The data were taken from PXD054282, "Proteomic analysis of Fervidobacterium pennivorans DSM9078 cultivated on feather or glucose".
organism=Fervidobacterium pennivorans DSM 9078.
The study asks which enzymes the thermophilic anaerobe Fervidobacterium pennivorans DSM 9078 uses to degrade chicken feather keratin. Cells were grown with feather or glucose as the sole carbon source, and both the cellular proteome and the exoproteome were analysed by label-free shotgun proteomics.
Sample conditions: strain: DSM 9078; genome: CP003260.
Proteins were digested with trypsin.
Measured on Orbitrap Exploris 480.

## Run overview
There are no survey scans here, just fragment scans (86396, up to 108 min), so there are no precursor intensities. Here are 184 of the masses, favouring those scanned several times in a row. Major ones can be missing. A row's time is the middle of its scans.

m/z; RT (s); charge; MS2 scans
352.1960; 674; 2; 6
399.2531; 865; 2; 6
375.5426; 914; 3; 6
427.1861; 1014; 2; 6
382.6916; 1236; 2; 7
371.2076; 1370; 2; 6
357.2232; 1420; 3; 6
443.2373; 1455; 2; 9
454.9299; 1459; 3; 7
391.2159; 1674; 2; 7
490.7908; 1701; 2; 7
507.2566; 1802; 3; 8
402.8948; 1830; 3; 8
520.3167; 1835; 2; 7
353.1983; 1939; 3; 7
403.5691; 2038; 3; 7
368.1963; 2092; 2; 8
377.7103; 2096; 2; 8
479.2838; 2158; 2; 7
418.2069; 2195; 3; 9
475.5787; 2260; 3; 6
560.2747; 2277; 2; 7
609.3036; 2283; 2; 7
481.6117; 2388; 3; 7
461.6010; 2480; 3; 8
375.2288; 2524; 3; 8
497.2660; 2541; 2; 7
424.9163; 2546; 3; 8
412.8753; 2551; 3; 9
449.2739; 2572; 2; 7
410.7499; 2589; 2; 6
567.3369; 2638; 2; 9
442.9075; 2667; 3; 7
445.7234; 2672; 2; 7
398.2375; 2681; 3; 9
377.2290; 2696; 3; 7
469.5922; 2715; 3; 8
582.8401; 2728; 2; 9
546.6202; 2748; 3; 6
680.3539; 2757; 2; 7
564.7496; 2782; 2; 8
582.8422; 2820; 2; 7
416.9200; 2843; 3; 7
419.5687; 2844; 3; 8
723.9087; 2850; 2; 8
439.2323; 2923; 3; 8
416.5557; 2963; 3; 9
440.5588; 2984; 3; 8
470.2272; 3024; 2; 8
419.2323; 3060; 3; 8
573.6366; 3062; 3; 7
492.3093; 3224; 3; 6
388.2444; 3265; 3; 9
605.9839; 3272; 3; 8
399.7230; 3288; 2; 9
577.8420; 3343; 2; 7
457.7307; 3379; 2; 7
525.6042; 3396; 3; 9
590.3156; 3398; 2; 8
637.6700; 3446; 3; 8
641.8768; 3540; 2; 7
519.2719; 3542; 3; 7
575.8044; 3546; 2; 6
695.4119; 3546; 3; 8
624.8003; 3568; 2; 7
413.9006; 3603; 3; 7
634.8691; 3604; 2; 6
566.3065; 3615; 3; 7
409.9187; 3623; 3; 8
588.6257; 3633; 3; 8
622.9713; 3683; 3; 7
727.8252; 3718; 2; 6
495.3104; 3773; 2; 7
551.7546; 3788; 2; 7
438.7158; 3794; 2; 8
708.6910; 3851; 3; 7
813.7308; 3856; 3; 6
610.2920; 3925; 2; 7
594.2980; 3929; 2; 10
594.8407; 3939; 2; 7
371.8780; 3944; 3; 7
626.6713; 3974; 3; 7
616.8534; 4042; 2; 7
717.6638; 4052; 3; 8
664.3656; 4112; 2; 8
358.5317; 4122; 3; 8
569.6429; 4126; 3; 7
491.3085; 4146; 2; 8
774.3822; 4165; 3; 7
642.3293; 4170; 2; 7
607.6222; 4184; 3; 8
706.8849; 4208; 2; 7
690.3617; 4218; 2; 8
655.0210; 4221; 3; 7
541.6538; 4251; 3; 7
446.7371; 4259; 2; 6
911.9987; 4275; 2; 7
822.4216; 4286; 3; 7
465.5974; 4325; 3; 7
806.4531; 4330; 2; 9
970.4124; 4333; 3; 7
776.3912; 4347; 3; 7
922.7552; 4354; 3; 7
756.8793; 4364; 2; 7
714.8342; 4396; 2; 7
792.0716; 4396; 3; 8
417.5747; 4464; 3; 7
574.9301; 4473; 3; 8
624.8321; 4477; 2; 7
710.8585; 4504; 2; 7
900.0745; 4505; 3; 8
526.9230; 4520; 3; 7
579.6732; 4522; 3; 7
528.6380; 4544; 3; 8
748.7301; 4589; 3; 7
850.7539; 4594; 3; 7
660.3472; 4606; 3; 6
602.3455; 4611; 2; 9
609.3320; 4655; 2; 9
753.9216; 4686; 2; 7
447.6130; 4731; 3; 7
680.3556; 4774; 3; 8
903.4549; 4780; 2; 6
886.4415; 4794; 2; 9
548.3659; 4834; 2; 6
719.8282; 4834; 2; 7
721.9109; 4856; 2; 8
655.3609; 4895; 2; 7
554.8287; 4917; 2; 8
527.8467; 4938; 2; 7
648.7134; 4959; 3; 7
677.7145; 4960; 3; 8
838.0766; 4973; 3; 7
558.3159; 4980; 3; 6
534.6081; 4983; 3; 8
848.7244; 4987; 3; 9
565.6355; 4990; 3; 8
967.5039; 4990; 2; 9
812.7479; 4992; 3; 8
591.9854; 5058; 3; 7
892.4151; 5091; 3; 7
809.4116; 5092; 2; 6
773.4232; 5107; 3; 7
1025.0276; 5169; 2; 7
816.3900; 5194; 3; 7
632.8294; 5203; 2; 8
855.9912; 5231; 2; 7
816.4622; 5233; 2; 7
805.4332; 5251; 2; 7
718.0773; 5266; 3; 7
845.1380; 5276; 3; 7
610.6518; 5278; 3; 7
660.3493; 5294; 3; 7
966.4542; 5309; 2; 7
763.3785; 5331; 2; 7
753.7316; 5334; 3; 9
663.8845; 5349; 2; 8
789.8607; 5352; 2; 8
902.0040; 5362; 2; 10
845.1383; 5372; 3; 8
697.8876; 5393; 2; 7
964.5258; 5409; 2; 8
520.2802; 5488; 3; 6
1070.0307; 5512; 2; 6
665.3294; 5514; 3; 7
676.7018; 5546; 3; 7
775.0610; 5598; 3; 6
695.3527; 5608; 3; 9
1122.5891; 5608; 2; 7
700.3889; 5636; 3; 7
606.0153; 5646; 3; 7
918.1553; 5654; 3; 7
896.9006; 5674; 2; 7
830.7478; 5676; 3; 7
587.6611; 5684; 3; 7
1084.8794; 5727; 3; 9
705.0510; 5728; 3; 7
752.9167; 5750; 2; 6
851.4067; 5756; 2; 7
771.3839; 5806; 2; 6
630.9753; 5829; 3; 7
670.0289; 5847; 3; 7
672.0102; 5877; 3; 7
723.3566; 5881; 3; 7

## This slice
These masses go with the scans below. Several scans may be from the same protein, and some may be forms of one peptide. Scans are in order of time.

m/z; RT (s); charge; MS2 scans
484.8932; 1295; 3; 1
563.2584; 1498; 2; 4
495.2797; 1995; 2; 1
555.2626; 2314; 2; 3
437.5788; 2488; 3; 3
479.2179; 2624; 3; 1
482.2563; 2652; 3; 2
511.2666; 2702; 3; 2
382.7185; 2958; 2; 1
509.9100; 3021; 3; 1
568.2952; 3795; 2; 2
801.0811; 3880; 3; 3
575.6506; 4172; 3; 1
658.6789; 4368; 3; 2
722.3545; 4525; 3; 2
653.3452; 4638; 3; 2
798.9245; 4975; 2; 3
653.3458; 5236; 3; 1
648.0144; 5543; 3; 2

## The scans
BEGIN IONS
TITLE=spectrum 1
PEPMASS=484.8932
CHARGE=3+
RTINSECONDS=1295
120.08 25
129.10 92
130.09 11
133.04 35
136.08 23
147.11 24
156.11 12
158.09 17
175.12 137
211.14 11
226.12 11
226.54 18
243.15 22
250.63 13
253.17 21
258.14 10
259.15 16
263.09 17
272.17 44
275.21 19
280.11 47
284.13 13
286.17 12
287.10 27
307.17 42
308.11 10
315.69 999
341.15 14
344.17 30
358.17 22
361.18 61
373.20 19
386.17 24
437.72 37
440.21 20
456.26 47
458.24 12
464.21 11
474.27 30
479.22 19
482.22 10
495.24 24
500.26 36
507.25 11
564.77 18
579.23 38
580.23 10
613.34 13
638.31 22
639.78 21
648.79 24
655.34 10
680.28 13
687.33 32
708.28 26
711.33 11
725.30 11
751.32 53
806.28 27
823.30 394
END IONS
Top candidate: C[Carbamidomethyl]FRDEDLRADR
Probability: 99%
From: Aspartate--tRNA ligase (aspS, H9UEJ4)
Matched peaks: y5++ (315.69), b6 (823.30), y1 (175.12), y3 (361.18), a2 (280.11), internal DLRA (456.26), y5-NH3++ (307.17), b4 (579.23), y7++ (437.72), y4-NH3 (500.26), a1 (133.04), b6-NH3 (806.28), b5 (708.28), imm(F) (120.08), y8++ (495.24), y10-NH3++ (638.31), b10++ (639.78), parent-NH3+++ (479.22), y6++ (373.20), y9-NH3++ (564.77), y1-NH3 (158.09), y4++ (259.15), y4-NH3++ (250.63), a5 (680.28), y5-NH3 (613.34), b3 (464.21), b2 (308.11)

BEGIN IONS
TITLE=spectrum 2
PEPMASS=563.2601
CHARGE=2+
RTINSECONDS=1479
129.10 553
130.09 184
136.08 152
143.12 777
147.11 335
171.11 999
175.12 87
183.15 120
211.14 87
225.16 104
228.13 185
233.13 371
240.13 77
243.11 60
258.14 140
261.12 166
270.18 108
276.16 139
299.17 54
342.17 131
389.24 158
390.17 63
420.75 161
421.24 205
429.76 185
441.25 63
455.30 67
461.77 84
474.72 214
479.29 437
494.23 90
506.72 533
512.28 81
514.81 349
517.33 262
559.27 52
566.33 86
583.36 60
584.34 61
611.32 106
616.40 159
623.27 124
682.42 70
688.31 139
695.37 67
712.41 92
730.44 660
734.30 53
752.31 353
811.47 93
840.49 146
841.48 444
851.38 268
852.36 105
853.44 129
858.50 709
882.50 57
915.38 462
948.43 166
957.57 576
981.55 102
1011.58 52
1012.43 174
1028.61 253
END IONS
Top candidate: IPYEEAM[Oxidation]EK
Probability: 99%
From: Aspartate--tRNA ligase (aspS, H9UEJ4)
Matched peaks: y1-H2O (129.10), y8++ (506.72), y7 (915.38), y6 (752.31), y1 (147.11), y7-CH4SO (851.38), y8-CH4SO++ (474.72), y1-NH3 (130.09), y8 (1012.43), y8-CH4SO (948.43), imm(Y) (136.08), y2-H2O (258.14), y2 (276.16), y6-CH4SO (688.31), y5 (623.27), a2 (183.15), y4 (494.23), b2 (211.14), internal PYE (390.17), y6-H2O (734.30), y5-CH4SO (559.27)

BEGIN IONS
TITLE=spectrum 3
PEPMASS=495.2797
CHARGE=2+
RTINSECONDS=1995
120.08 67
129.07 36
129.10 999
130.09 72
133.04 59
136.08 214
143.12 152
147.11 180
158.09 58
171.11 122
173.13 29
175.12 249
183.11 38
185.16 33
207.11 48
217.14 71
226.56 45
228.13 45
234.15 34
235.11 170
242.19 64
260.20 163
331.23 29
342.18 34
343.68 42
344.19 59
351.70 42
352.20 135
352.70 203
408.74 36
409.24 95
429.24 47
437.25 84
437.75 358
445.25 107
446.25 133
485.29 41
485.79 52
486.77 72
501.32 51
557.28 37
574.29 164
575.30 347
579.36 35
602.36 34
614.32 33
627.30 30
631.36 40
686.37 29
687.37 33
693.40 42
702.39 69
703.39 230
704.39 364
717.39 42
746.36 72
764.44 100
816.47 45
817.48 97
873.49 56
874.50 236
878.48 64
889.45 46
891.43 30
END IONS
Top candidate: RDFLVPSR
Probability: 35%
Close rivals: TAIEEVISK - 10%
More than one sequence is compatible with the scan.
From: Aspartate--tRNA ligase (aspS, H9UEJ4), if the peptide is right
Matched peaks, assuming the first: y1 (175.12), parent-NH3++ (486.77), imm(F) (120.08), y1-NH3 (158.09), b5 (631.36), y3-NH3 (342.18), b5-NH3 (614.32)

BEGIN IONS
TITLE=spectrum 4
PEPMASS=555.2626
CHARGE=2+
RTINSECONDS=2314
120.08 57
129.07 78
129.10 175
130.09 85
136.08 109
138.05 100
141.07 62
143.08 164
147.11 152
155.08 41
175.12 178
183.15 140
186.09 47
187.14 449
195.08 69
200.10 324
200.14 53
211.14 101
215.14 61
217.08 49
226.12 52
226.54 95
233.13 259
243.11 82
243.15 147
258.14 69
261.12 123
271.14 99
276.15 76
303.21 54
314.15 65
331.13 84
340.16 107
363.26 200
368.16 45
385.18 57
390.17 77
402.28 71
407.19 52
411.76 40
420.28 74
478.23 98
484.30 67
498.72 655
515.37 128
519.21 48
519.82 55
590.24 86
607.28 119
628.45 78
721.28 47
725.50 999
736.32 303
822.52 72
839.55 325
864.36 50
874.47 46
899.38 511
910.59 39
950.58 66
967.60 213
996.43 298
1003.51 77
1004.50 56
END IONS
Against scan 2, the neutral mass is about 15.99 Da lighter. The peaks in common include scan 2's b2, y1 and y2. Shifted by that mass: that scan's y4 to 478.23, y5 to 607.28, y6 to 736.32, y7 to 899.38, y8 to 996.43.
Top candidate: IPYEEAMEK
Probability: 99%
From: Aspartate--tRNA ligase (aspS, H9UEJ4)
Matched peaks: y8++ (498.72), y7 (899.38), y6 (736.32), y8 (996.43), y1-H2O (129.10), y1 (147.11), a2 (183.15), y5 (607.28), imm(Y) (136.08), b2 (211.14), y4 (478.23), y5-NH3 (590.24), y1-NH3 (130.09), y3-NH3 (390.17), y2 (276.15), y2-H2O (258.14), y3 (407.19), internal PYEE (519.21), internal PYEEAM (721.28)

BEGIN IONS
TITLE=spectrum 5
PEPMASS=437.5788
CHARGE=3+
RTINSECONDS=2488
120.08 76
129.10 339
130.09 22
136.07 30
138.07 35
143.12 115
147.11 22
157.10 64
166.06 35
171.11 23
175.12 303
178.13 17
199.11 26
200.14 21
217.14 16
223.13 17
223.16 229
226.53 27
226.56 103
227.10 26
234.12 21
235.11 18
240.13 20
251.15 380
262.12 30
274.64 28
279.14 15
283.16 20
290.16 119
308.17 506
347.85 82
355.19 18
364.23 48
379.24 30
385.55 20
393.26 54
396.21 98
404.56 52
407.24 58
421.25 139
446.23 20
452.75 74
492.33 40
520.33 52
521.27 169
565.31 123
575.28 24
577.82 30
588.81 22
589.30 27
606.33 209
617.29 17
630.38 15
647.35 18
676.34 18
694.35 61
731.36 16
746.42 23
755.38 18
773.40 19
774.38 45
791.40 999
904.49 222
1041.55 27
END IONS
Top candidate: VGIHLPEKFDR
Probability: 99%
From: Aspartate--tRNA ligase (aspS, H9UEJ4)
Matched peaks: y6 (791.40), internal GIH (308.17), internal IH (251.15), a2 (129.10), y1 (175.12), internal IH-CO (223.16), y7 (904.49), y10++ (606.33), y8++ (521.27), internal GIHL (421.25), y4 (565.31), internal GI-CO (143.12), y6++ (396.21), y8+++ (347.85), imm(F) (120.08), y7++ (452.75), b2 (157.10), y5 (694.35), b4 (407.24), b5 (520.33), y10+++ (404.56), internal IHL (364.23), y6-NH3 (774.38), a5 (492.33), a4 (379.24), y9++ (577.82), y4-NH3++ (274.64), y8 (1041.55), internal PE-CO (199.11), internal PE (227.10), b7 (746.42), internal GI (171.11), y4++ (283.16), y9+++ (385.55), y6-H2O (773.40), y5-H2O (676.34), internal PEK (355.19)

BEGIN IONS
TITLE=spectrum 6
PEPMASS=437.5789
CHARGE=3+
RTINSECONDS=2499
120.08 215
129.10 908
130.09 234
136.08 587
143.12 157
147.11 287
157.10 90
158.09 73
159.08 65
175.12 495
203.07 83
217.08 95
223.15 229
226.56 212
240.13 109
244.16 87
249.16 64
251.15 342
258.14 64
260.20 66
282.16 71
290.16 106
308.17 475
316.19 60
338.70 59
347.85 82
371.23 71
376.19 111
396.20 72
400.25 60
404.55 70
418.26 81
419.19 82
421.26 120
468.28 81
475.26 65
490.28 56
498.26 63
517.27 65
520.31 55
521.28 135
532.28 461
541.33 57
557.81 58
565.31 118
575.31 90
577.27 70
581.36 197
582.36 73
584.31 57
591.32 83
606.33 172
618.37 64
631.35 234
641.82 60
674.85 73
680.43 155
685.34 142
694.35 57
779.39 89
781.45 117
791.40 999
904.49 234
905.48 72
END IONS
Same precursor as scan 5 and at about the same time. The peaks in common include that scan's y5, y6, y6++, y7, y8++, y8+++, y10++ and y10+++.
Top candidate: VGIHLPEKFDR
Probability: 99%
From: Aspartate--tRNA ligase (aspS, H9UEJ4)
Matched peaks: y6 (791.40), a2 (129.10), y1 (175.12), internal GIH (308.17), y7 (904.49), imm(F) (120.08), y10++ (606.33), y8++ (521.28), y4 (565.31), b2 (157.10), y8+++ (347.85), y1-NH3 (158.09), y6++ (396.20), y10+++ (404.55), y5 (694.35), b5 (520.31)
Likely co-fragmented peptide: KEIPIVVGVSNR/3 at m/z 437.60, with b2 (258.14), b3 (371.23), y3 (376.19), b4 (468.28), y5 (532.28), b5 (581.36), y6 (631.35), b6 (680.43)

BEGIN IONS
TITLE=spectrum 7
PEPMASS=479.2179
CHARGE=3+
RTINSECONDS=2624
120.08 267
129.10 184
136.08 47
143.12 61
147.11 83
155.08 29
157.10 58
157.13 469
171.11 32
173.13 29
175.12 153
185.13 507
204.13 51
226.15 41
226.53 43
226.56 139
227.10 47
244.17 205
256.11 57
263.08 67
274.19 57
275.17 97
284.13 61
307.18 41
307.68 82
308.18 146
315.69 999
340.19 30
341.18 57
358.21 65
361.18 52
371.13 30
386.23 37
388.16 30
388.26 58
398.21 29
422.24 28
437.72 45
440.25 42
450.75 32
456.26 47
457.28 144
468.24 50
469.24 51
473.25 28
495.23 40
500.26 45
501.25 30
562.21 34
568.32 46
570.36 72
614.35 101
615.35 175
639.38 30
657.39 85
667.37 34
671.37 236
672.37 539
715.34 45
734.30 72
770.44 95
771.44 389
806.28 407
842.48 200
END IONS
Top candidate: C[Pyro-carbamidomethyl]FRDEDLRADR
Probability: 40%
From: Aspartate--tRNA ligase (aspS, H9UEJ4), if the peptide is right
Matched peaks: y5++ (315.69), b6 (806.28), imm(F) (120.08), y1 (175.12), a2 (263.08), y3 (361.18), internal DLRA (456.26), y7++ (437.72), y4-NH3 (500.26), y5-NH3++ (307.18), y8++ (495.23), b4 (562.21)

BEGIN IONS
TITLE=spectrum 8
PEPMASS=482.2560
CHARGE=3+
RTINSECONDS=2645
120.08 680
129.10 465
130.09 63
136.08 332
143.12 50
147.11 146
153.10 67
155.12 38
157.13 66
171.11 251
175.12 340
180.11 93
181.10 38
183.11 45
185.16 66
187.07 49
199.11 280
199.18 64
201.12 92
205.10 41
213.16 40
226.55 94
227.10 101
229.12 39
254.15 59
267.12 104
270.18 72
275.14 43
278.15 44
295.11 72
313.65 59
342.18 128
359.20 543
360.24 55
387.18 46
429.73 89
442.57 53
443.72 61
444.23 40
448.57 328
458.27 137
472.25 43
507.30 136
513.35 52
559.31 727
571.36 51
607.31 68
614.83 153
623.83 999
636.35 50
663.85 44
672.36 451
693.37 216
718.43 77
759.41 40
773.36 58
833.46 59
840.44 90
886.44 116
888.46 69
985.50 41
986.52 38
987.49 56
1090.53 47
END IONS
Top candidate: TPEGARDFLVPSR
Probability: 99%
From: Aspartate--tRNA ligase (aspS, H9UEJ4)
Matched peaks: y11++ (623.83), y10++ (559.31), imm(F) (120.08), y3 (359.20), y12++ (672.36), y1 (175.12), y12+++ (448.57), b2 (199.11), a2 (171.11), y11-H2O++ (614.83), y4 (458.27), y3-NH3 (342.18), internal PE (227.10), y3++ (180.11), y6 (718.43), internal LV-CO (185.16), y7 (833.46), b9 (987.49), y5 (571.36), internal EG (187.07), y12-NH3++ (663.85), internal LV (213.16), b2-H2O (181.10)

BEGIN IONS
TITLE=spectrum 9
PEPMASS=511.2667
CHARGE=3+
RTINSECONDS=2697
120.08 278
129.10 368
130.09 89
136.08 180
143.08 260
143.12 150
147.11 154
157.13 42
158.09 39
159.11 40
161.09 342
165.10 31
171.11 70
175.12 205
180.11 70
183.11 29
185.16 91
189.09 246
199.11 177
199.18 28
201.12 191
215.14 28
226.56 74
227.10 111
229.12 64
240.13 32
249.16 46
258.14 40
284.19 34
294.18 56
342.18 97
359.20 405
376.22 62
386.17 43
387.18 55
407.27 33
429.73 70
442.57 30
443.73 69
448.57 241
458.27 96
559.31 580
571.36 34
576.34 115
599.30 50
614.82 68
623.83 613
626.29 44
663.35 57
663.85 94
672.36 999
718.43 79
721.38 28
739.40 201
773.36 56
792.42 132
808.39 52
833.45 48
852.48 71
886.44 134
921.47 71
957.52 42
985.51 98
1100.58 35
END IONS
Relative to scan 8, the neutral mass is about 87.03 Da heavier. The peaks in common include that scan's y3++, y4, y6, y7, y10++, y11++, y12++ and y12+++.
Top candidate: STPEGARDFLVPSR
Probability: 99%
From: Aspartate--tRNA ligase (aspS, H9UEJ4)
Matched peaks: y12++ (672.36), y11++ (623.83), y10++ (559.31), y3 (359.20), a2 (161.09), imm(F) (120.08), b2 (189.09), y12+++ (448.57), y1 (175.12), internal TP (199.11), internal PE (227.10), y3-NH3 (342.18), y4 (458.27), y12-NH3++ (663.85), y6 (718.43), y3++ (180.11), internal TP-CO (171.11), y11-H2O++ (614.82), y12-H2O++ (663.35), y7 (833.45), internal PEGARD (626.29), a3 (258.14), y1-NH3 (158.09), y10-NH3 (1100.58)

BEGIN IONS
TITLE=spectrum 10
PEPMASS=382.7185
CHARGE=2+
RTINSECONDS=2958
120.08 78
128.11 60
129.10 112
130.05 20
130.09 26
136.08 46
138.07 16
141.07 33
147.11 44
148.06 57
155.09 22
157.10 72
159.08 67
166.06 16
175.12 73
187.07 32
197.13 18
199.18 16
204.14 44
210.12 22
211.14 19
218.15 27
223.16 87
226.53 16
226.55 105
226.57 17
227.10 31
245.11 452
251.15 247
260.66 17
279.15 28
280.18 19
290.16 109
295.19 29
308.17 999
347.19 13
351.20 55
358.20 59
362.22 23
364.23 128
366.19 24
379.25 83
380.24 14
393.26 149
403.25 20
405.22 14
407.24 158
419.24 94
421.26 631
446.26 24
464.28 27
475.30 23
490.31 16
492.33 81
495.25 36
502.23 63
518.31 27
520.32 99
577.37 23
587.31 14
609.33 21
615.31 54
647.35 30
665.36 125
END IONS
Compared with scan 5, the neutral mass is about 546.29 Da lighter. Recurring here: scan 5's b2, b4 and b5. Shifted by that mass: that scan's y5 to 148.06 (y1 here), y6 to 245.11 (y2 here), y7 to 358.20 (y3 here), y8 to 495.25 (y4 here).
Top candidate: VGIHLPE
Probability: 99%
From: Aspartate--tRNA ligase (aspS, H9UEJ4)
Matched peaks: internal GIH (308.17), internal GIHL (421.26), y2 (245.11), b4 (407.24), internal IHL (364.23), y6 (665.36), a2 (129.10), b5 (520.32), a4 (379.25), a5 (492.33), b2 (157.10), y3 (358.20), y1 (148.06), y4 (495.25), y2-H2O (227.10), y6-H2O (647.35), y1-H2O (130.05), b5++ (260.66)

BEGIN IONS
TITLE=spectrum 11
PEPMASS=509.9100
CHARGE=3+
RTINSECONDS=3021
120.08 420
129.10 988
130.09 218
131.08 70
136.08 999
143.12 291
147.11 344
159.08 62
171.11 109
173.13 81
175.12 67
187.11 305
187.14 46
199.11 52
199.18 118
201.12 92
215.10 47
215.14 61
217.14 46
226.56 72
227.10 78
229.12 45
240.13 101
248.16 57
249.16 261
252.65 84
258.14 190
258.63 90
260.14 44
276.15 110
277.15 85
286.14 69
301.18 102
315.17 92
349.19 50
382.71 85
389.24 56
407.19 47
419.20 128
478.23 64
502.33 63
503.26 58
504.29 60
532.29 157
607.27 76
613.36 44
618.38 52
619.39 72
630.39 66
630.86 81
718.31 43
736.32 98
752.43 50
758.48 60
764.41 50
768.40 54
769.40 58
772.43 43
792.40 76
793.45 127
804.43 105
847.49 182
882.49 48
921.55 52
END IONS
Compared with scan 4, this peptide measures about 418.20 Da heavier. Shared peaks include scan 4's y1, y2, y4, y5 and y6.
Top candidate: FDRIPYEEAMEK
Probability: 99%
From: Aspartate--tRNA ligase (aspS, H9UEJ4)
Matched peaks: imm(Y) (136.08), y1-H2O (129.10), imm(F) (120.08), y1 (147.11), y1-NH3 (130.09), y2-H2O (258.14), b4 (532.29), b3 (419.20), y2 (276.15), y6 (736.32), b5++ (315.17), b6 (792.40), y5 (607.27), y4 (478.23), a4 (504.29), a6 (764.41), y6-H2O (718.31)

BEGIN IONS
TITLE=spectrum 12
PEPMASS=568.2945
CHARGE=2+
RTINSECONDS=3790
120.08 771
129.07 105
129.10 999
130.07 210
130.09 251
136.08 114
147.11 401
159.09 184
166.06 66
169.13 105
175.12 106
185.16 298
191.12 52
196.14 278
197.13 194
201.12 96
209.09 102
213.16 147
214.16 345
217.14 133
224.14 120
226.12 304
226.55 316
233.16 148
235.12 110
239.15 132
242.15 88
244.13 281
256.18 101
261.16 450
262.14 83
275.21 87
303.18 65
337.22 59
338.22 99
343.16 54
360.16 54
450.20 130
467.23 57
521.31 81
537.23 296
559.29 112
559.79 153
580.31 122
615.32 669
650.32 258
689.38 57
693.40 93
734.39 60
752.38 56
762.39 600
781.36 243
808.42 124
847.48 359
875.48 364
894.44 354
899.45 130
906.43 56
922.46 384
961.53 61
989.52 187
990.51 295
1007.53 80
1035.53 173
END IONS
Top candidate: QILMISGMDK
Probability: 99%
From: Aspartate--tRNA ligase (aspS, H9UEJ4)
Matched peaks: y1-H2O (129.10), y1 (147.11), y8 (894.44), a2 (214.16), y5 (537.23), y9-NH3 (990.51), y2-H2O (244.13), y6 (650.32), y1-NH3 (130.09), y7 (781.36), y9-H2O (989.52), parent-H2O++ M+1 (559.79), y4 (450.20), b2-H2O (224.14), parent-H2O++ (559.29), b2 (242.15), y2 (262.14), y9 (1007.53), b3-H2O (337.22)
Likely co-fragmented peptide: VLNDLIEYR/2 at m/z 567.81, with y1 (175.12), b2 (213.16), y3 (467.23), y4 (580.31), y5 (693.40), y6 (808.42), y7 (922.46)

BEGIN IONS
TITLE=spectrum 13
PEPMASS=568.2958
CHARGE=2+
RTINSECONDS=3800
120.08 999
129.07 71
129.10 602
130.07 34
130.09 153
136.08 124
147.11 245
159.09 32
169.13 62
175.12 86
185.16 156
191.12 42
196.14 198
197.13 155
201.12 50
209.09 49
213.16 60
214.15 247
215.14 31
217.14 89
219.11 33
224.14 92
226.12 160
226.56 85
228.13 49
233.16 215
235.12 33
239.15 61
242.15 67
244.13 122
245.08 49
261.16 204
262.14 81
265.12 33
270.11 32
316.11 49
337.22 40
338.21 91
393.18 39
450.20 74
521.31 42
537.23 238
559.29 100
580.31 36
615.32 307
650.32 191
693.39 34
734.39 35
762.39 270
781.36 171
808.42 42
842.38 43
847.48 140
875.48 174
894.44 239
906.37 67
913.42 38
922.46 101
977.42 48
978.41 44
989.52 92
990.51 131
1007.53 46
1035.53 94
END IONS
The same precursor as scan 12 and at about the same time. Shared peaks include that scan's b2, y1, y4, y5, y6, y7, y8 and y9.
Top candidate: QILMISGMDK
Probability: 99%
From: Aspartate--tRNA ligase (aspS, H9UEJ4)
Matched peaks: y1-H2O (129.10), a2 (214.15), y1 (147.11), y8 (894.44), y5 (537.23), y6 (650.32), y7 (781.36), y1-NH3 (130.09), y2-H2O (244.13), parent-H2O++ (559.29), y9-H2O (989.52), b2-H2O (224.14), b3-NH3 (338.21), y4 (450.20), b2 (242.15), y9 (1007.53), b3-H2O (337.22), y3 (393.18)
Likely co-fragmented peptide: VLNDLIEYR/2 at m/z 567.81, with y1 (175.12), b2 (213.16), y4 (580.31), y5 (693.39), y6 (808.42), y7 (922.46)

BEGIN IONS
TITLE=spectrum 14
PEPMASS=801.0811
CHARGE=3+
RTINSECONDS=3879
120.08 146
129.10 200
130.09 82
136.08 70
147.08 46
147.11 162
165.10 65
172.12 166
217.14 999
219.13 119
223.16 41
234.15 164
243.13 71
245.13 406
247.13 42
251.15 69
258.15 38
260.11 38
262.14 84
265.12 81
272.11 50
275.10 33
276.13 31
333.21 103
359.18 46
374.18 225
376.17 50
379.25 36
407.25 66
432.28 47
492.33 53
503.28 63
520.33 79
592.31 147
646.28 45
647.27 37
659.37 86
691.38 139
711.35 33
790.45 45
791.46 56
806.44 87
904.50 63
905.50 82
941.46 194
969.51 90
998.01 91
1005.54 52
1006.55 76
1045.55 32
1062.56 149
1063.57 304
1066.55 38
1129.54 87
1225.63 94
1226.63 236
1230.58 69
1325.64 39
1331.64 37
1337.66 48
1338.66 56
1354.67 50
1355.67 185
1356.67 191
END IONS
Relative to scan 6, this peptide measures about 1090.51 Da heavier. The peaks in common include scan 6's b5. Shifted by that mass, divided by the ion's charge: scan 6's y6++ to 941.46 (y15++ here), y8+++ to 711.35 (y17+++ here).
Top candidate: VGIHLPEKFDRIPYEEAMEK
Probability: 60%
From: Aspartate--tRNA ligase (aspS, H9UEJ4), if the peptide is right
Matched peaks: a2 (129.10), y15++ (941.46), y1 (147.11), imm(F) (120.08), y1-NH3 (130.09), b5 (520.33), imm(Y) (136.08), a5 (492.33), y2-H2O (258.15), y17+++ (711.35)
Likely co-fragmented peptide: MIEYGTNVVC[Carbamidomethyl]VVSK/2 at m/z 799.90, with y2 (234.15), b2 (245.13), y3 (333.21), b3 (374.18), y4 (432.28), y5 (592.31), y6 (691.38), y7 (790.45), y8 (904.50), y9 (1005.54), y10 (1062.56), y11 (1225.63), y12 (1354.67)

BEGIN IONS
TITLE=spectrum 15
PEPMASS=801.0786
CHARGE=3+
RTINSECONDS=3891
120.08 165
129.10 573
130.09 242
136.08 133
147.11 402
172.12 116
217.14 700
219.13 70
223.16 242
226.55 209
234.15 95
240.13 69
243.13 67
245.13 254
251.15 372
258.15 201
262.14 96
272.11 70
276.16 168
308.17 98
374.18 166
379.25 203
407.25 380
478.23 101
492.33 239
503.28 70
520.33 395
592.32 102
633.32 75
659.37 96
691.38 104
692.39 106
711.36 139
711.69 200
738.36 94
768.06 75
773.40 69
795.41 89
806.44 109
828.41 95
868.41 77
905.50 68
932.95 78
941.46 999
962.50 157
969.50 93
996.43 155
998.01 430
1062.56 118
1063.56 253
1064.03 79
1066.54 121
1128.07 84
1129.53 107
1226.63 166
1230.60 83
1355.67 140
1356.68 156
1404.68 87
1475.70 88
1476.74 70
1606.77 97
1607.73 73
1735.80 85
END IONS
Compared with scan 11, this peptide measures about 873.51 Da heavier. Recurring here: that scan's y1, y2 and y4.
Top candidate: VGIHLPEKFDRIPYEEAMEK
Probability: 99%
From: Aspartate--tRNA ligase (aspS, H9UEJ4)
Matched peaks: y15++ (941.46), a2 (129.10), y1 (147.11), b5 (520.33), b4 (407.25), internal IH (251.15), y1-NH3 (130.09), internal IH-CO (223.16), a5 (492.33), a4 (379.25), y2-H2O (258.15), y17+++ M+1 (711.69), y2 (276.16), imm(F) (120.08), b16++ (962.50), y8 (996.43), y17+++ (711.36), imm(Y) (136.08), y17++ (1066.54), y4 (478.23), internal GIH (308.17), y13++ (828.41), parent-NH3+++ (795.41), b19++ (1128.07), y15-NH3++ (932.95), y10++ (633.32), y19+++ (768.06)
Likely co-fragmented peptide: MIEYGTNVVC[Carbamidomethyl]VVSK/2 at m/z 799.90, with y2 (234.15), b2 (245.13), b3 (374.18), y5 (592.32), y6 (691.38), y10 (1062.56)

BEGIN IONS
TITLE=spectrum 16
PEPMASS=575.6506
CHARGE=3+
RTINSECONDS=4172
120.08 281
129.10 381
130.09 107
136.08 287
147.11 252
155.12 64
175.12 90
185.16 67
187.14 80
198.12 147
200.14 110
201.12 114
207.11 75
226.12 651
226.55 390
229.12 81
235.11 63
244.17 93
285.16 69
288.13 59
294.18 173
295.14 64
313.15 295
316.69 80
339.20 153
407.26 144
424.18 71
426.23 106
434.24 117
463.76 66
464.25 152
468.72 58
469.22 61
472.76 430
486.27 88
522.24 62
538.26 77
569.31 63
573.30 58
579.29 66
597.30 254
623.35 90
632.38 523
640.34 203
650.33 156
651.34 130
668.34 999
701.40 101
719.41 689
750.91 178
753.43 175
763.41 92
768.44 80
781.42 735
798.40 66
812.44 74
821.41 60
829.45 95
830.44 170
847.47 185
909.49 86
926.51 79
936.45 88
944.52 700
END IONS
Top candidate: KGTFYALPQSPQLFK
Probability: 99%
From: Aspartate--tRNA ligase (aspS, H9UEJ4)
Matched peaks: b6 (668.34), b7 (781.42), y8 (944.52), y6 (719.41), internal PQ (226.12), y5 (632.38), y8++ (472.76), y1-H2O (129.10), internal PQS (313.15), imm(Y) (136.08), imm(F) (120.08), b5 (597.30), y1 (147.11), a6 (640.34), y7 (847.47), a7 (753.43), y2 (294.18), y7-NH3 (830.44), b6-H2O (650.33), internal LPQ (339.20), y8-NH3++ (464.25), internal PQ-CO (198.12), y3 (407.26), internal PQSPQL (651.34), b4 (434.24), y1-NH3 (130.09), internal LPQS (426.23), y6-H2O (701.40), y7-H2O (829.45), b7-H2O (763.41), internal PQLF (486.27), y5++ (316.69), y8-H2O (926.51), internal PQSPQ (538.26), internal YA-CO (207.11), b5-H2O (579.29), y8-H2O++ (463.76), internal PQS-H2O (295.14), internal YA (235.11), a5 (569.31)

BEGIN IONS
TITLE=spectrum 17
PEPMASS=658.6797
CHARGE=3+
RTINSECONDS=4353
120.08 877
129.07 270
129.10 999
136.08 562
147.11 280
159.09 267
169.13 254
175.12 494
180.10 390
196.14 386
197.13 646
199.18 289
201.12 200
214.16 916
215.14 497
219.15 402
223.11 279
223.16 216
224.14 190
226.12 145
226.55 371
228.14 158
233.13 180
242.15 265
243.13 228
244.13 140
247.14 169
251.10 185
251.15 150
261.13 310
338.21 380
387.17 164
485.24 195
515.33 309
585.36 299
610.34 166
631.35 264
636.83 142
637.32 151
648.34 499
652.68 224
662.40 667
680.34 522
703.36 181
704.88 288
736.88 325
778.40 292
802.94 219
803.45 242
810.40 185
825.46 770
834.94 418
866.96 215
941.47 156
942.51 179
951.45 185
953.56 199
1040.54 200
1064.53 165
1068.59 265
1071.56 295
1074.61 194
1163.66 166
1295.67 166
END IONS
Top candidate: QILM[Oxidation]ISGM[Oxidation]DKYFQIVR
Probability: 99%
From: Aspartate--tRNA ligase (aspS, H9UEJ4)
Matched peaks: a2 (214.16), imm(F) (120.08), y6 (825.46), y5 (662.40), imm(Y) (136.08), y11++ (680.34), y11-CH4SO++ (648.34), y1 (175.12), b3-NH3 (338.21), y12++ (736.88), y4 (515.33), y13-CH4SO++ (778.40), y12-CH4SO++ (704.88), b2 (242.15), y8 (1068.59), parent-H2O+++ (652.68), y7 (953.56), b4-NH3 (485.24), y13++ (810.40), y11-CH4SO (1295.67), y10++ (636.83)

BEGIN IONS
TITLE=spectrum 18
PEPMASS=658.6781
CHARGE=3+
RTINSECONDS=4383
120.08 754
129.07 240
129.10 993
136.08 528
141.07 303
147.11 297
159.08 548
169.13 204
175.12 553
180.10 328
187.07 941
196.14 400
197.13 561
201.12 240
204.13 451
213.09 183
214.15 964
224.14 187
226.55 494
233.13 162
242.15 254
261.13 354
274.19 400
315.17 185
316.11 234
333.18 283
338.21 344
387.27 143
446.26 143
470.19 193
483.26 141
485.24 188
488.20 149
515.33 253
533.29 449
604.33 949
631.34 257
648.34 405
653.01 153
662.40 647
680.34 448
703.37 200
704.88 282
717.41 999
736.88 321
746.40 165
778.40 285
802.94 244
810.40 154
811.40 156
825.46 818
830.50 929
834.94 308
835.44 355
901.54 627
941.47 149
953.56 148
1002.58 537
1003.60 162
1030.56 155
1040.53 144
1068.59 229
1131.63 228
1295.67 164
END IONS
The same precursor as scan 17. Shared peaks include scan 17's y4, y5, y6, y7, y8, y11++, y12++ and y13++.
Top candidate: QILM[Oxidation]ISGM[Oxidation]DKYFQIVR
Probability: 99%
From: Aspartate--tRNA ligase (aspS, H9UEJ4)
Matched peaks: a2 (214.15), y6 (825.46), imm(F) (120.08), y5 (662.40), y1 (175.12), imm(Y) (136.08), y11++ (680.34), y11-CH4SO++ (648.34), y2 (274.19), b3-NH3 (338.21), y12++ (736.88), y13-CH4SO++ (778.40), y12-CH4SO++ (704.88), b2 (242.15), y4 (515.33), y8 (1068.59), b4-NH3 (485.24), b2-H2O (224.14), y11-CH4SO (1295.67), y13++ (810.40), parent-NH3+++ (653.01), y7 (953.56), y3 (387.27)

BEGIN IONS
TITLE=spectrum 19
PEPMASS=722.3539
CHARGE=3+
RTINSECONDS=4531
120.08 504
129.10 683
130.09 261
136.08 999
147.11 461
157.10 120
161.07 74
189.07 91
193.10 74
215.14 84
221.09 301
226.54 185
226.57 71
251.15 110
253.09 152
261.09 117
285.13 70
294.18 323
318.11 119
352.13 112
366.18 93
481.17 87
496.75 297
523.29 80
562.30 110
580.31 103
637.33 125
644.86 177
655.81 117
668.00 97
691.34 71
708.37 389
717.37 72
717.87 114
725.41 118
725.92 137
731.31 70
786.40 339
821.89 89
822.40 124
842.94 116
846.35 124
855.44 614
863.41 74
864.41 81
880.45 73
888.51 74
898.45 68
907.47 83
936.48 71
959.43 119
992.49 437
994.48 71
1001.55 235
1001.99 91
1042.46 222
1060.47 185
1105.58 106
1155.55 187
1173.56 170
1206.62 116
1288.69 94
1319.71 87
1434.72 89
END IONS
Top candidate: YGMELHDLTIHFANTQFK
Probability: 99%
From: Aspartate--tRNA ligase (aspS, H9UEJ4)
Matched peaks: imm(Y) (136.08), y1-H2O (129.10), y7 (855.44), imm(F) (120.08), y1 (147.11), y8 (992.49), y6 (708.37), y13++ (786.40), y2 (294.18), b2 (221.09), y8++ (496.75), y1-NH3 (130.09), b9-H2O (1042.46), b10-H2O (1155.55), b9 (1060.47), b10 (1173.56), internal HD (253.09), y5 (637.33), b7 (846.35), b8 (959.43), internal GME (318.11), b11++ (655.81), internal ME (261.09), y14++ (842.94), y10 (1206.62), y12++ (717.87), b3 (352.13), internal LH (251.15), y9 (1105.58), y17+++ (668.00), internal LHD (366.18), internal GM (189.07), b14++ (821.89), y11 (1319.71), b4 (481.17), internal LT (215.14), y15++ (907.47), y4 (523.29), internal GM-CO (161.07), a2 (193.10), b15-H2O++ (863.41), y6-NH3 (691.34), b6 (731.31), y15-H2O++ (898.45)

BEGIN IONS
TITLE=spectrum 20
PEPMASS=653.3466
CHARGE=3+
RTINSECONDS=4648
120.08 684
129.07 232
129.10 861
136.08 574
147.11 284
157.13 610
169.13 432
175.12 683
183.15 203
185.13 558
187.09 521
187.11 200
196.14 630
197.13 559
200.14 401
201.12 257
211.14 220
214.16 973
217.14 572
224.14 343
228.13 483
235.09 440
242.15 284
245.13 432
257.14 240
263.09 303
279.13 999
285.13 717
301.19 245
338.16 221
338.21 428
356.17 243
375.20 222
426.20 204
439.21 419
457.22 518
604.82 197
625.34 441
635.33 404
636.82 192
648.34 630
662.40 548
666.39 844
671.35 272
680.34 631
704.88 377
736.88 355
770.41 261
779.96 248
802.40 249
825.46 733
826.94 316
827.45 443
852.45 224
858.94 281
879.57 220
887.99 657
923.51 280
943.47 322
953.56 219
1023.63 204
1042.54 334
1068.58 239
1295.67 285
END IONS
Relative to scan 18, this peptide measures about 15.99 Da lighter. The peaks in common include scan 18's b2, y1, y5, y6, y7, y8, y11++ and y12++. Moved by the same mass, divided by the ion's charge: scan 18's y13++ to 802.40.
Top candidate: QILMISGM[Oxidation]DKYFQIVR
Probability: 99%
From: Aspartate--tRNA ligase (aspS, H9UEJ4)
Matched peaks: a2 (214.16), y6 (825.46), imm(F) (120.08), y1 (175.12), y11++ (680.34), y11-CH4SO++ (648.34), imm(Y) (136.08), y5 (662.40), y14-CH4SO++ M+1 (827.45), b3-NH3 (338.21), y12-CH4SO++ (704.88), y12++ (736.88), b2-H2O (224.14), y14-CH4SO++ (826.94), y11-CH4SO (1295.67), b2 (242.15), y14++ (858.94), y13-CH4SO++ (770.41), y13++ (802.40), y8 (1068.58), y7 (953.56), y10++ (636.82)

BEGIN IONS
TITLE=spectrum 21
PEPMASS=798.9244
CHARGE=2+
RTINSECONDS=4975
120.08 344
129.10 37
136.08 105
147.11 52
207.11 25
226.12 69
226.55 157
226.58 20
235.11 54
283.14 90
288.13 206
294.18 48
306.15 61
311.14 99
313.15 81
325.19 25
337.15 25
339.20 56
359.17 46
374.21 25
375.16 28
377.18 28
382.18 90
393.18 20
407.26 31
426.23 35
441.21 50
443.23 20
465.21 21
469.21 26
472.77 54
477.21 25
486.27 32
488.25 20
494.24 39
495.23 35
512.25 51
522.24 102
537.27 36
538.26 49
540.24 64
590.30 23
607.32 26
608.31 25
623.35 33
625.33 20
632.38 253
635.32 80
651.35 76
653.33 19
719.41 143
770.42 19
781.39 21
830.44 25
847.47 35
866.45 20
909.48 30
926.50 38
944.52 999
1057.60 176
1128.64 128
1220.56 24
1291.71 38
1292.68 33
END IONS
Relative to scan 16, the neutral mass is about 128.10 Da lighter. Recurring here: scan 16's y1, y2, y3, y5, y6, y7, y8 and y8++. Moved by the same mass: that scan's b4 to 306.15 (b3 here), b5 to 469.21 (b4 here), b6 to 540.24 (b5 here), b7 to 653.33 (b6 here).
Top candidate: GTFYALPQSPQLFK
Probability: 99%
From: Aspartate--tRNA ligase (aspS, H9UEJ4)
Matched peaks: y8 (944.52), imm(F) (120.08), y5 (632.38), b3-H2O (288.13), y9 (1057.60), y6 (719.41), y10 (1128.64), imm(Y) (136.08), b5-H2O (522.24), internal FY (311.14), internal FY-CO (283.14), internal FYA (382.18), internal PQS (313.15), b6-H2O (635.32), internal PQSPQL (651.35), internal PQ (226.12), b5 (540.24), b3 (306.15), internal LPQ (339.20), y8++ (472.77), internal YA (235.11), y1 (147.11), a5 (512.25), a4 (441.21), internal PQSPQ (538.26), y2 (294.18), y8-H2O (926.50), y11 (1291.71), y1-H2O (129.10), internal LPQS (426.23), y7 (847.47), internal PQLF (486.27), y3 (407.26), b4 (469.21), y7-NH3 (830.44), internal YA-CO (207.11), a6 (625.33), b6 (653.33), y13++ (770.42)

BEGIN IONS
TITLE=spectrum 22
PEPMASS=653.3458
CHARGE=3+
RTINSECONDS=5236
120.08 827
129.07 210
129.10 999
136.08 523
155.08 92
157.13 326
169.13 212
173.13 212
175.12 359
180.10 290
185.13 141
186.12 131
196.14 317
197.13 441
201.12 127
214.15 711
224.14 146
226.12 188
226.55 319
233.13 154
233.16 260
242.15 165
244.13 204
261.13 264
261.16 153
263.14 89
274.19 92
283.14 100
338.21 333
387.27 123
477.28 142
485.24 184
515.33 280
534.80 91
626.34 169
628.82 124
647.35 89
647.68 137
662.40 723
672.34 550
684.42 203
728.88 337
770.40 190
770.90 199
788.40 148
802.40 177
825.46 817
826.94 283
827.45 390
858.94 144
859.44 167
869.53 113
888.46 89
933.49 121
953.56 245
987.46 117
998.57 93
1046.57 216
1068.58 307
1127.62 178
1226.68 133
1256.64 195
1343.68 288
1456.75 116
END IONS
The same precursor as scan 20, but 10 min later. A modification may sit on another residue here, which would move the fragments between the two sites. Shared peaks include scan 20's b2, y1, y5, y6, y7, y8, y13++ and y14++.
Top candidate: QILM[Oxidation]ISGMDKYFQIVR
Probability: 99%
From: Aspartate--tRNA ligase (aspS, H9UEJ4)
Matched peaks: imm(F) (120.08), y6 (825.46), y5 (662.40), a2 (214.15), y11++ (672.34), imm(Y) (136.08), y1 (175.12), y12++ (728.88), b3-NH3 (338.21), y8 (1068.58), y11 (1343.68), y14-CH4SO++ (826.94), y4 (515.33), internal LM[Oxidation] (261.13), y7 (953.56), internal IS-CO (173.13), internal DK (244.13), y13-CH4SO++ M+1 (770.90), y10 (1256.64), y13-CH4SO++ (770.40), b4-NH3 (485.24), y13++ (802.40), y14++ M+1 (859.44), b2 (242.15), internal LM[Oxidation]-CO (233.13), b2-H2O (224.14), y14++ (858.94), y7++ (477.28), parent-NH3+++ (647.68), internal IS (201.12), y10++ (628.82), y3 (387.27), b9-H2O (987.46), y12 (1456.75), y2 (274.19), y8++ (534.80)
Likely co-fragmented peptide: ALSISMMVEEGKPIIWR/3 at m/z 654.02, with b2 (185.13), y5 (684.42), y8 (998.57), y9 (1127.62), y10 (1226.68)

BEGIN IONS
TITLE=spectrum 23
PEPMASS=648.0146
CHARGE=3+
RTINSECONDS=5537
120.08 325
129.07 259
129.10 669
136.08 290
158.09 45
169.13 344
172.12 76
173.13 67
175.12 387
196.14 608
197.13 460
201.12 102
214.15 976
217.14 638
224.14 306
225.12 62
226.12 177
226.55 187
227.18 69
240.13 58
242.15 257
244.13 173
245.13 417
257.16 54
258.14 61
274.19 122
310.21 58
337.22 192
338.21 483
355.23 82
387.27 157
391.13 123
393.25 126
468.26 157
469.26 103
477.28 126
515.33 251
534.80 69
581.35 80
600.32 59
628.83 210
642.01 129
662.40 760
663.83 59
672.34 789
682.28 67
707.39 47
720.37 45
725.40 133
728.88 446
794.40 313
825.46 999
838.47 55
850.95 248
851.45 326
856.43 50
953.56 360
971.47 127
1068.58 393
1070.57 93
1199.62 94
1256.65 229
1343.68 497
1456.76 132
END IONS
Against scan 22, the neutral mass is about 15.99 Da lighter. Shared peaks include that scan's y8, y8++, y10, y10++, y11, y11++, y12 and y12++. Moved by the same mass, divided by the ion's charge: that scan's y13++ to 794.40, y14++ to 850.95.
Top candidate: QILMISGMDKYFQIVR
Probability: 99%
From: Aspartate--tRNA ligase (aspS, H9UEJ4)
Matched peaks: y6 (825.46), a2 (214.15), y11++ (672.34), y5 (662.40), internal LM-CO (217.14), y11 (1343.68), b3-NH3 (338.21), y12++ (728.88), internal LM (245.13), y8 (1068.58), y1 (175.12), y7 (953.56), y14++ M+1 (851.45), imm(F) (120.08), y13++ (794.40), b2-H2O (224.14), imm(Y) (136.08), b2 (242.15), y4 (515.33), y14++ (850.95), y10 (1256.65), y10++ (628.83), b3-H2O (337.22), internal DK (244.13), y3 (387.27), b4-H2O (468.26), b7-H2O (725.40), y12 (1456.76), parent-H2O+++ (642.01), b9-H2O (971.47), y7++ (477.28), internal SGMD (391.13), y2 (274.19), internal IS (201.12), y9 (1199.62), b3 (355.23), b5-H2O (581.35), internal IL (227.18), y8++ (534.80), internal IS-CO (173.13), internal ISG (258.14), y11-NH3++ (663.83), y9++ (600.32), internal ISG-H2O (240.13), y2-NH3 (257.16), b8-H2O (856.43), y1-NH3 (158.09), y12-NH3++ (720.37)

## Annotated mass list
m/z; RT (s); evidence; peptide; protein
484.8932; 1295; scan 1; C[Carbamidomethyl]FRDEDLRADR; aspS
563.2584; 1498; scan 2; IPYEEAM[Oxidation]EK; aspS
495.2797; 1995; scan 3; RDFLVPSR (only a guess); aspS, if the peptide is right
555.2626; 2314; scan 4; IPYEEAMEK; aspS
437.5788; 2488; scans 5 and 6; VGIHLPEKFDR; aspS
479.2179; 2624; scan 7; C[Pyro-carbamidomethyl]FRDEDLRADR (only a guess); aspS, if the peptide is right
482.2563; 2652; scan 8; TPEGARDFLVPSR; aspS
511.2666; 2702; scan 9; STPEGARDFLVPSR; aspS
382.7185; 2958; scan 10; VGIHLPE; aspS
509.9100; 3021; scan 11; FDRIPYEEAMEK; aspS
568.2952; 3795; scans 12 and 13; QILMISGMDK; aspS
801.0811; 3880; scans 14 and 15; VGIHLPEKFDRIPYEEAMEK; aspS
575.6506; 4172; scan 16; KGTFYALPQSPQLFK; aspS
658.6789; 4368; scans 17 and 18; QILM[Oxidation]ISGM[Oxidation]DKYFQIVR; aspS
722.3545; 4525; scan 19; YGMELHDLTIHFANTQFK; aspS
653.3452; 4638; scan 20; QILMISGM[Oxidation]DKYFQIVR; aspS
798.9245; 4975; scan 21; GTFYALPQSPQLFK; aspS
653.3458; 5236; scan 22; QILM[Oxidation]ISGMDKYFQIVR; aspS
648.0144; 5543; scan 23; QILMISGMDKYFQIVR; aspS

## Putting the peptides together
- Scans 1, 2, 4, 5, 6, 8, 9, 10, 11, 12, 13, 15, 16, 17, 18, 19, 20, 21, 22 and 23: 13 peptides of Aspartate--tRNA ligase (aspS, H9UEJ4). These scans cover residues 167-180, 183-224, 258-277 and 287-304 of its 573 residues. Scans 3, 7 and 14 may belong here too.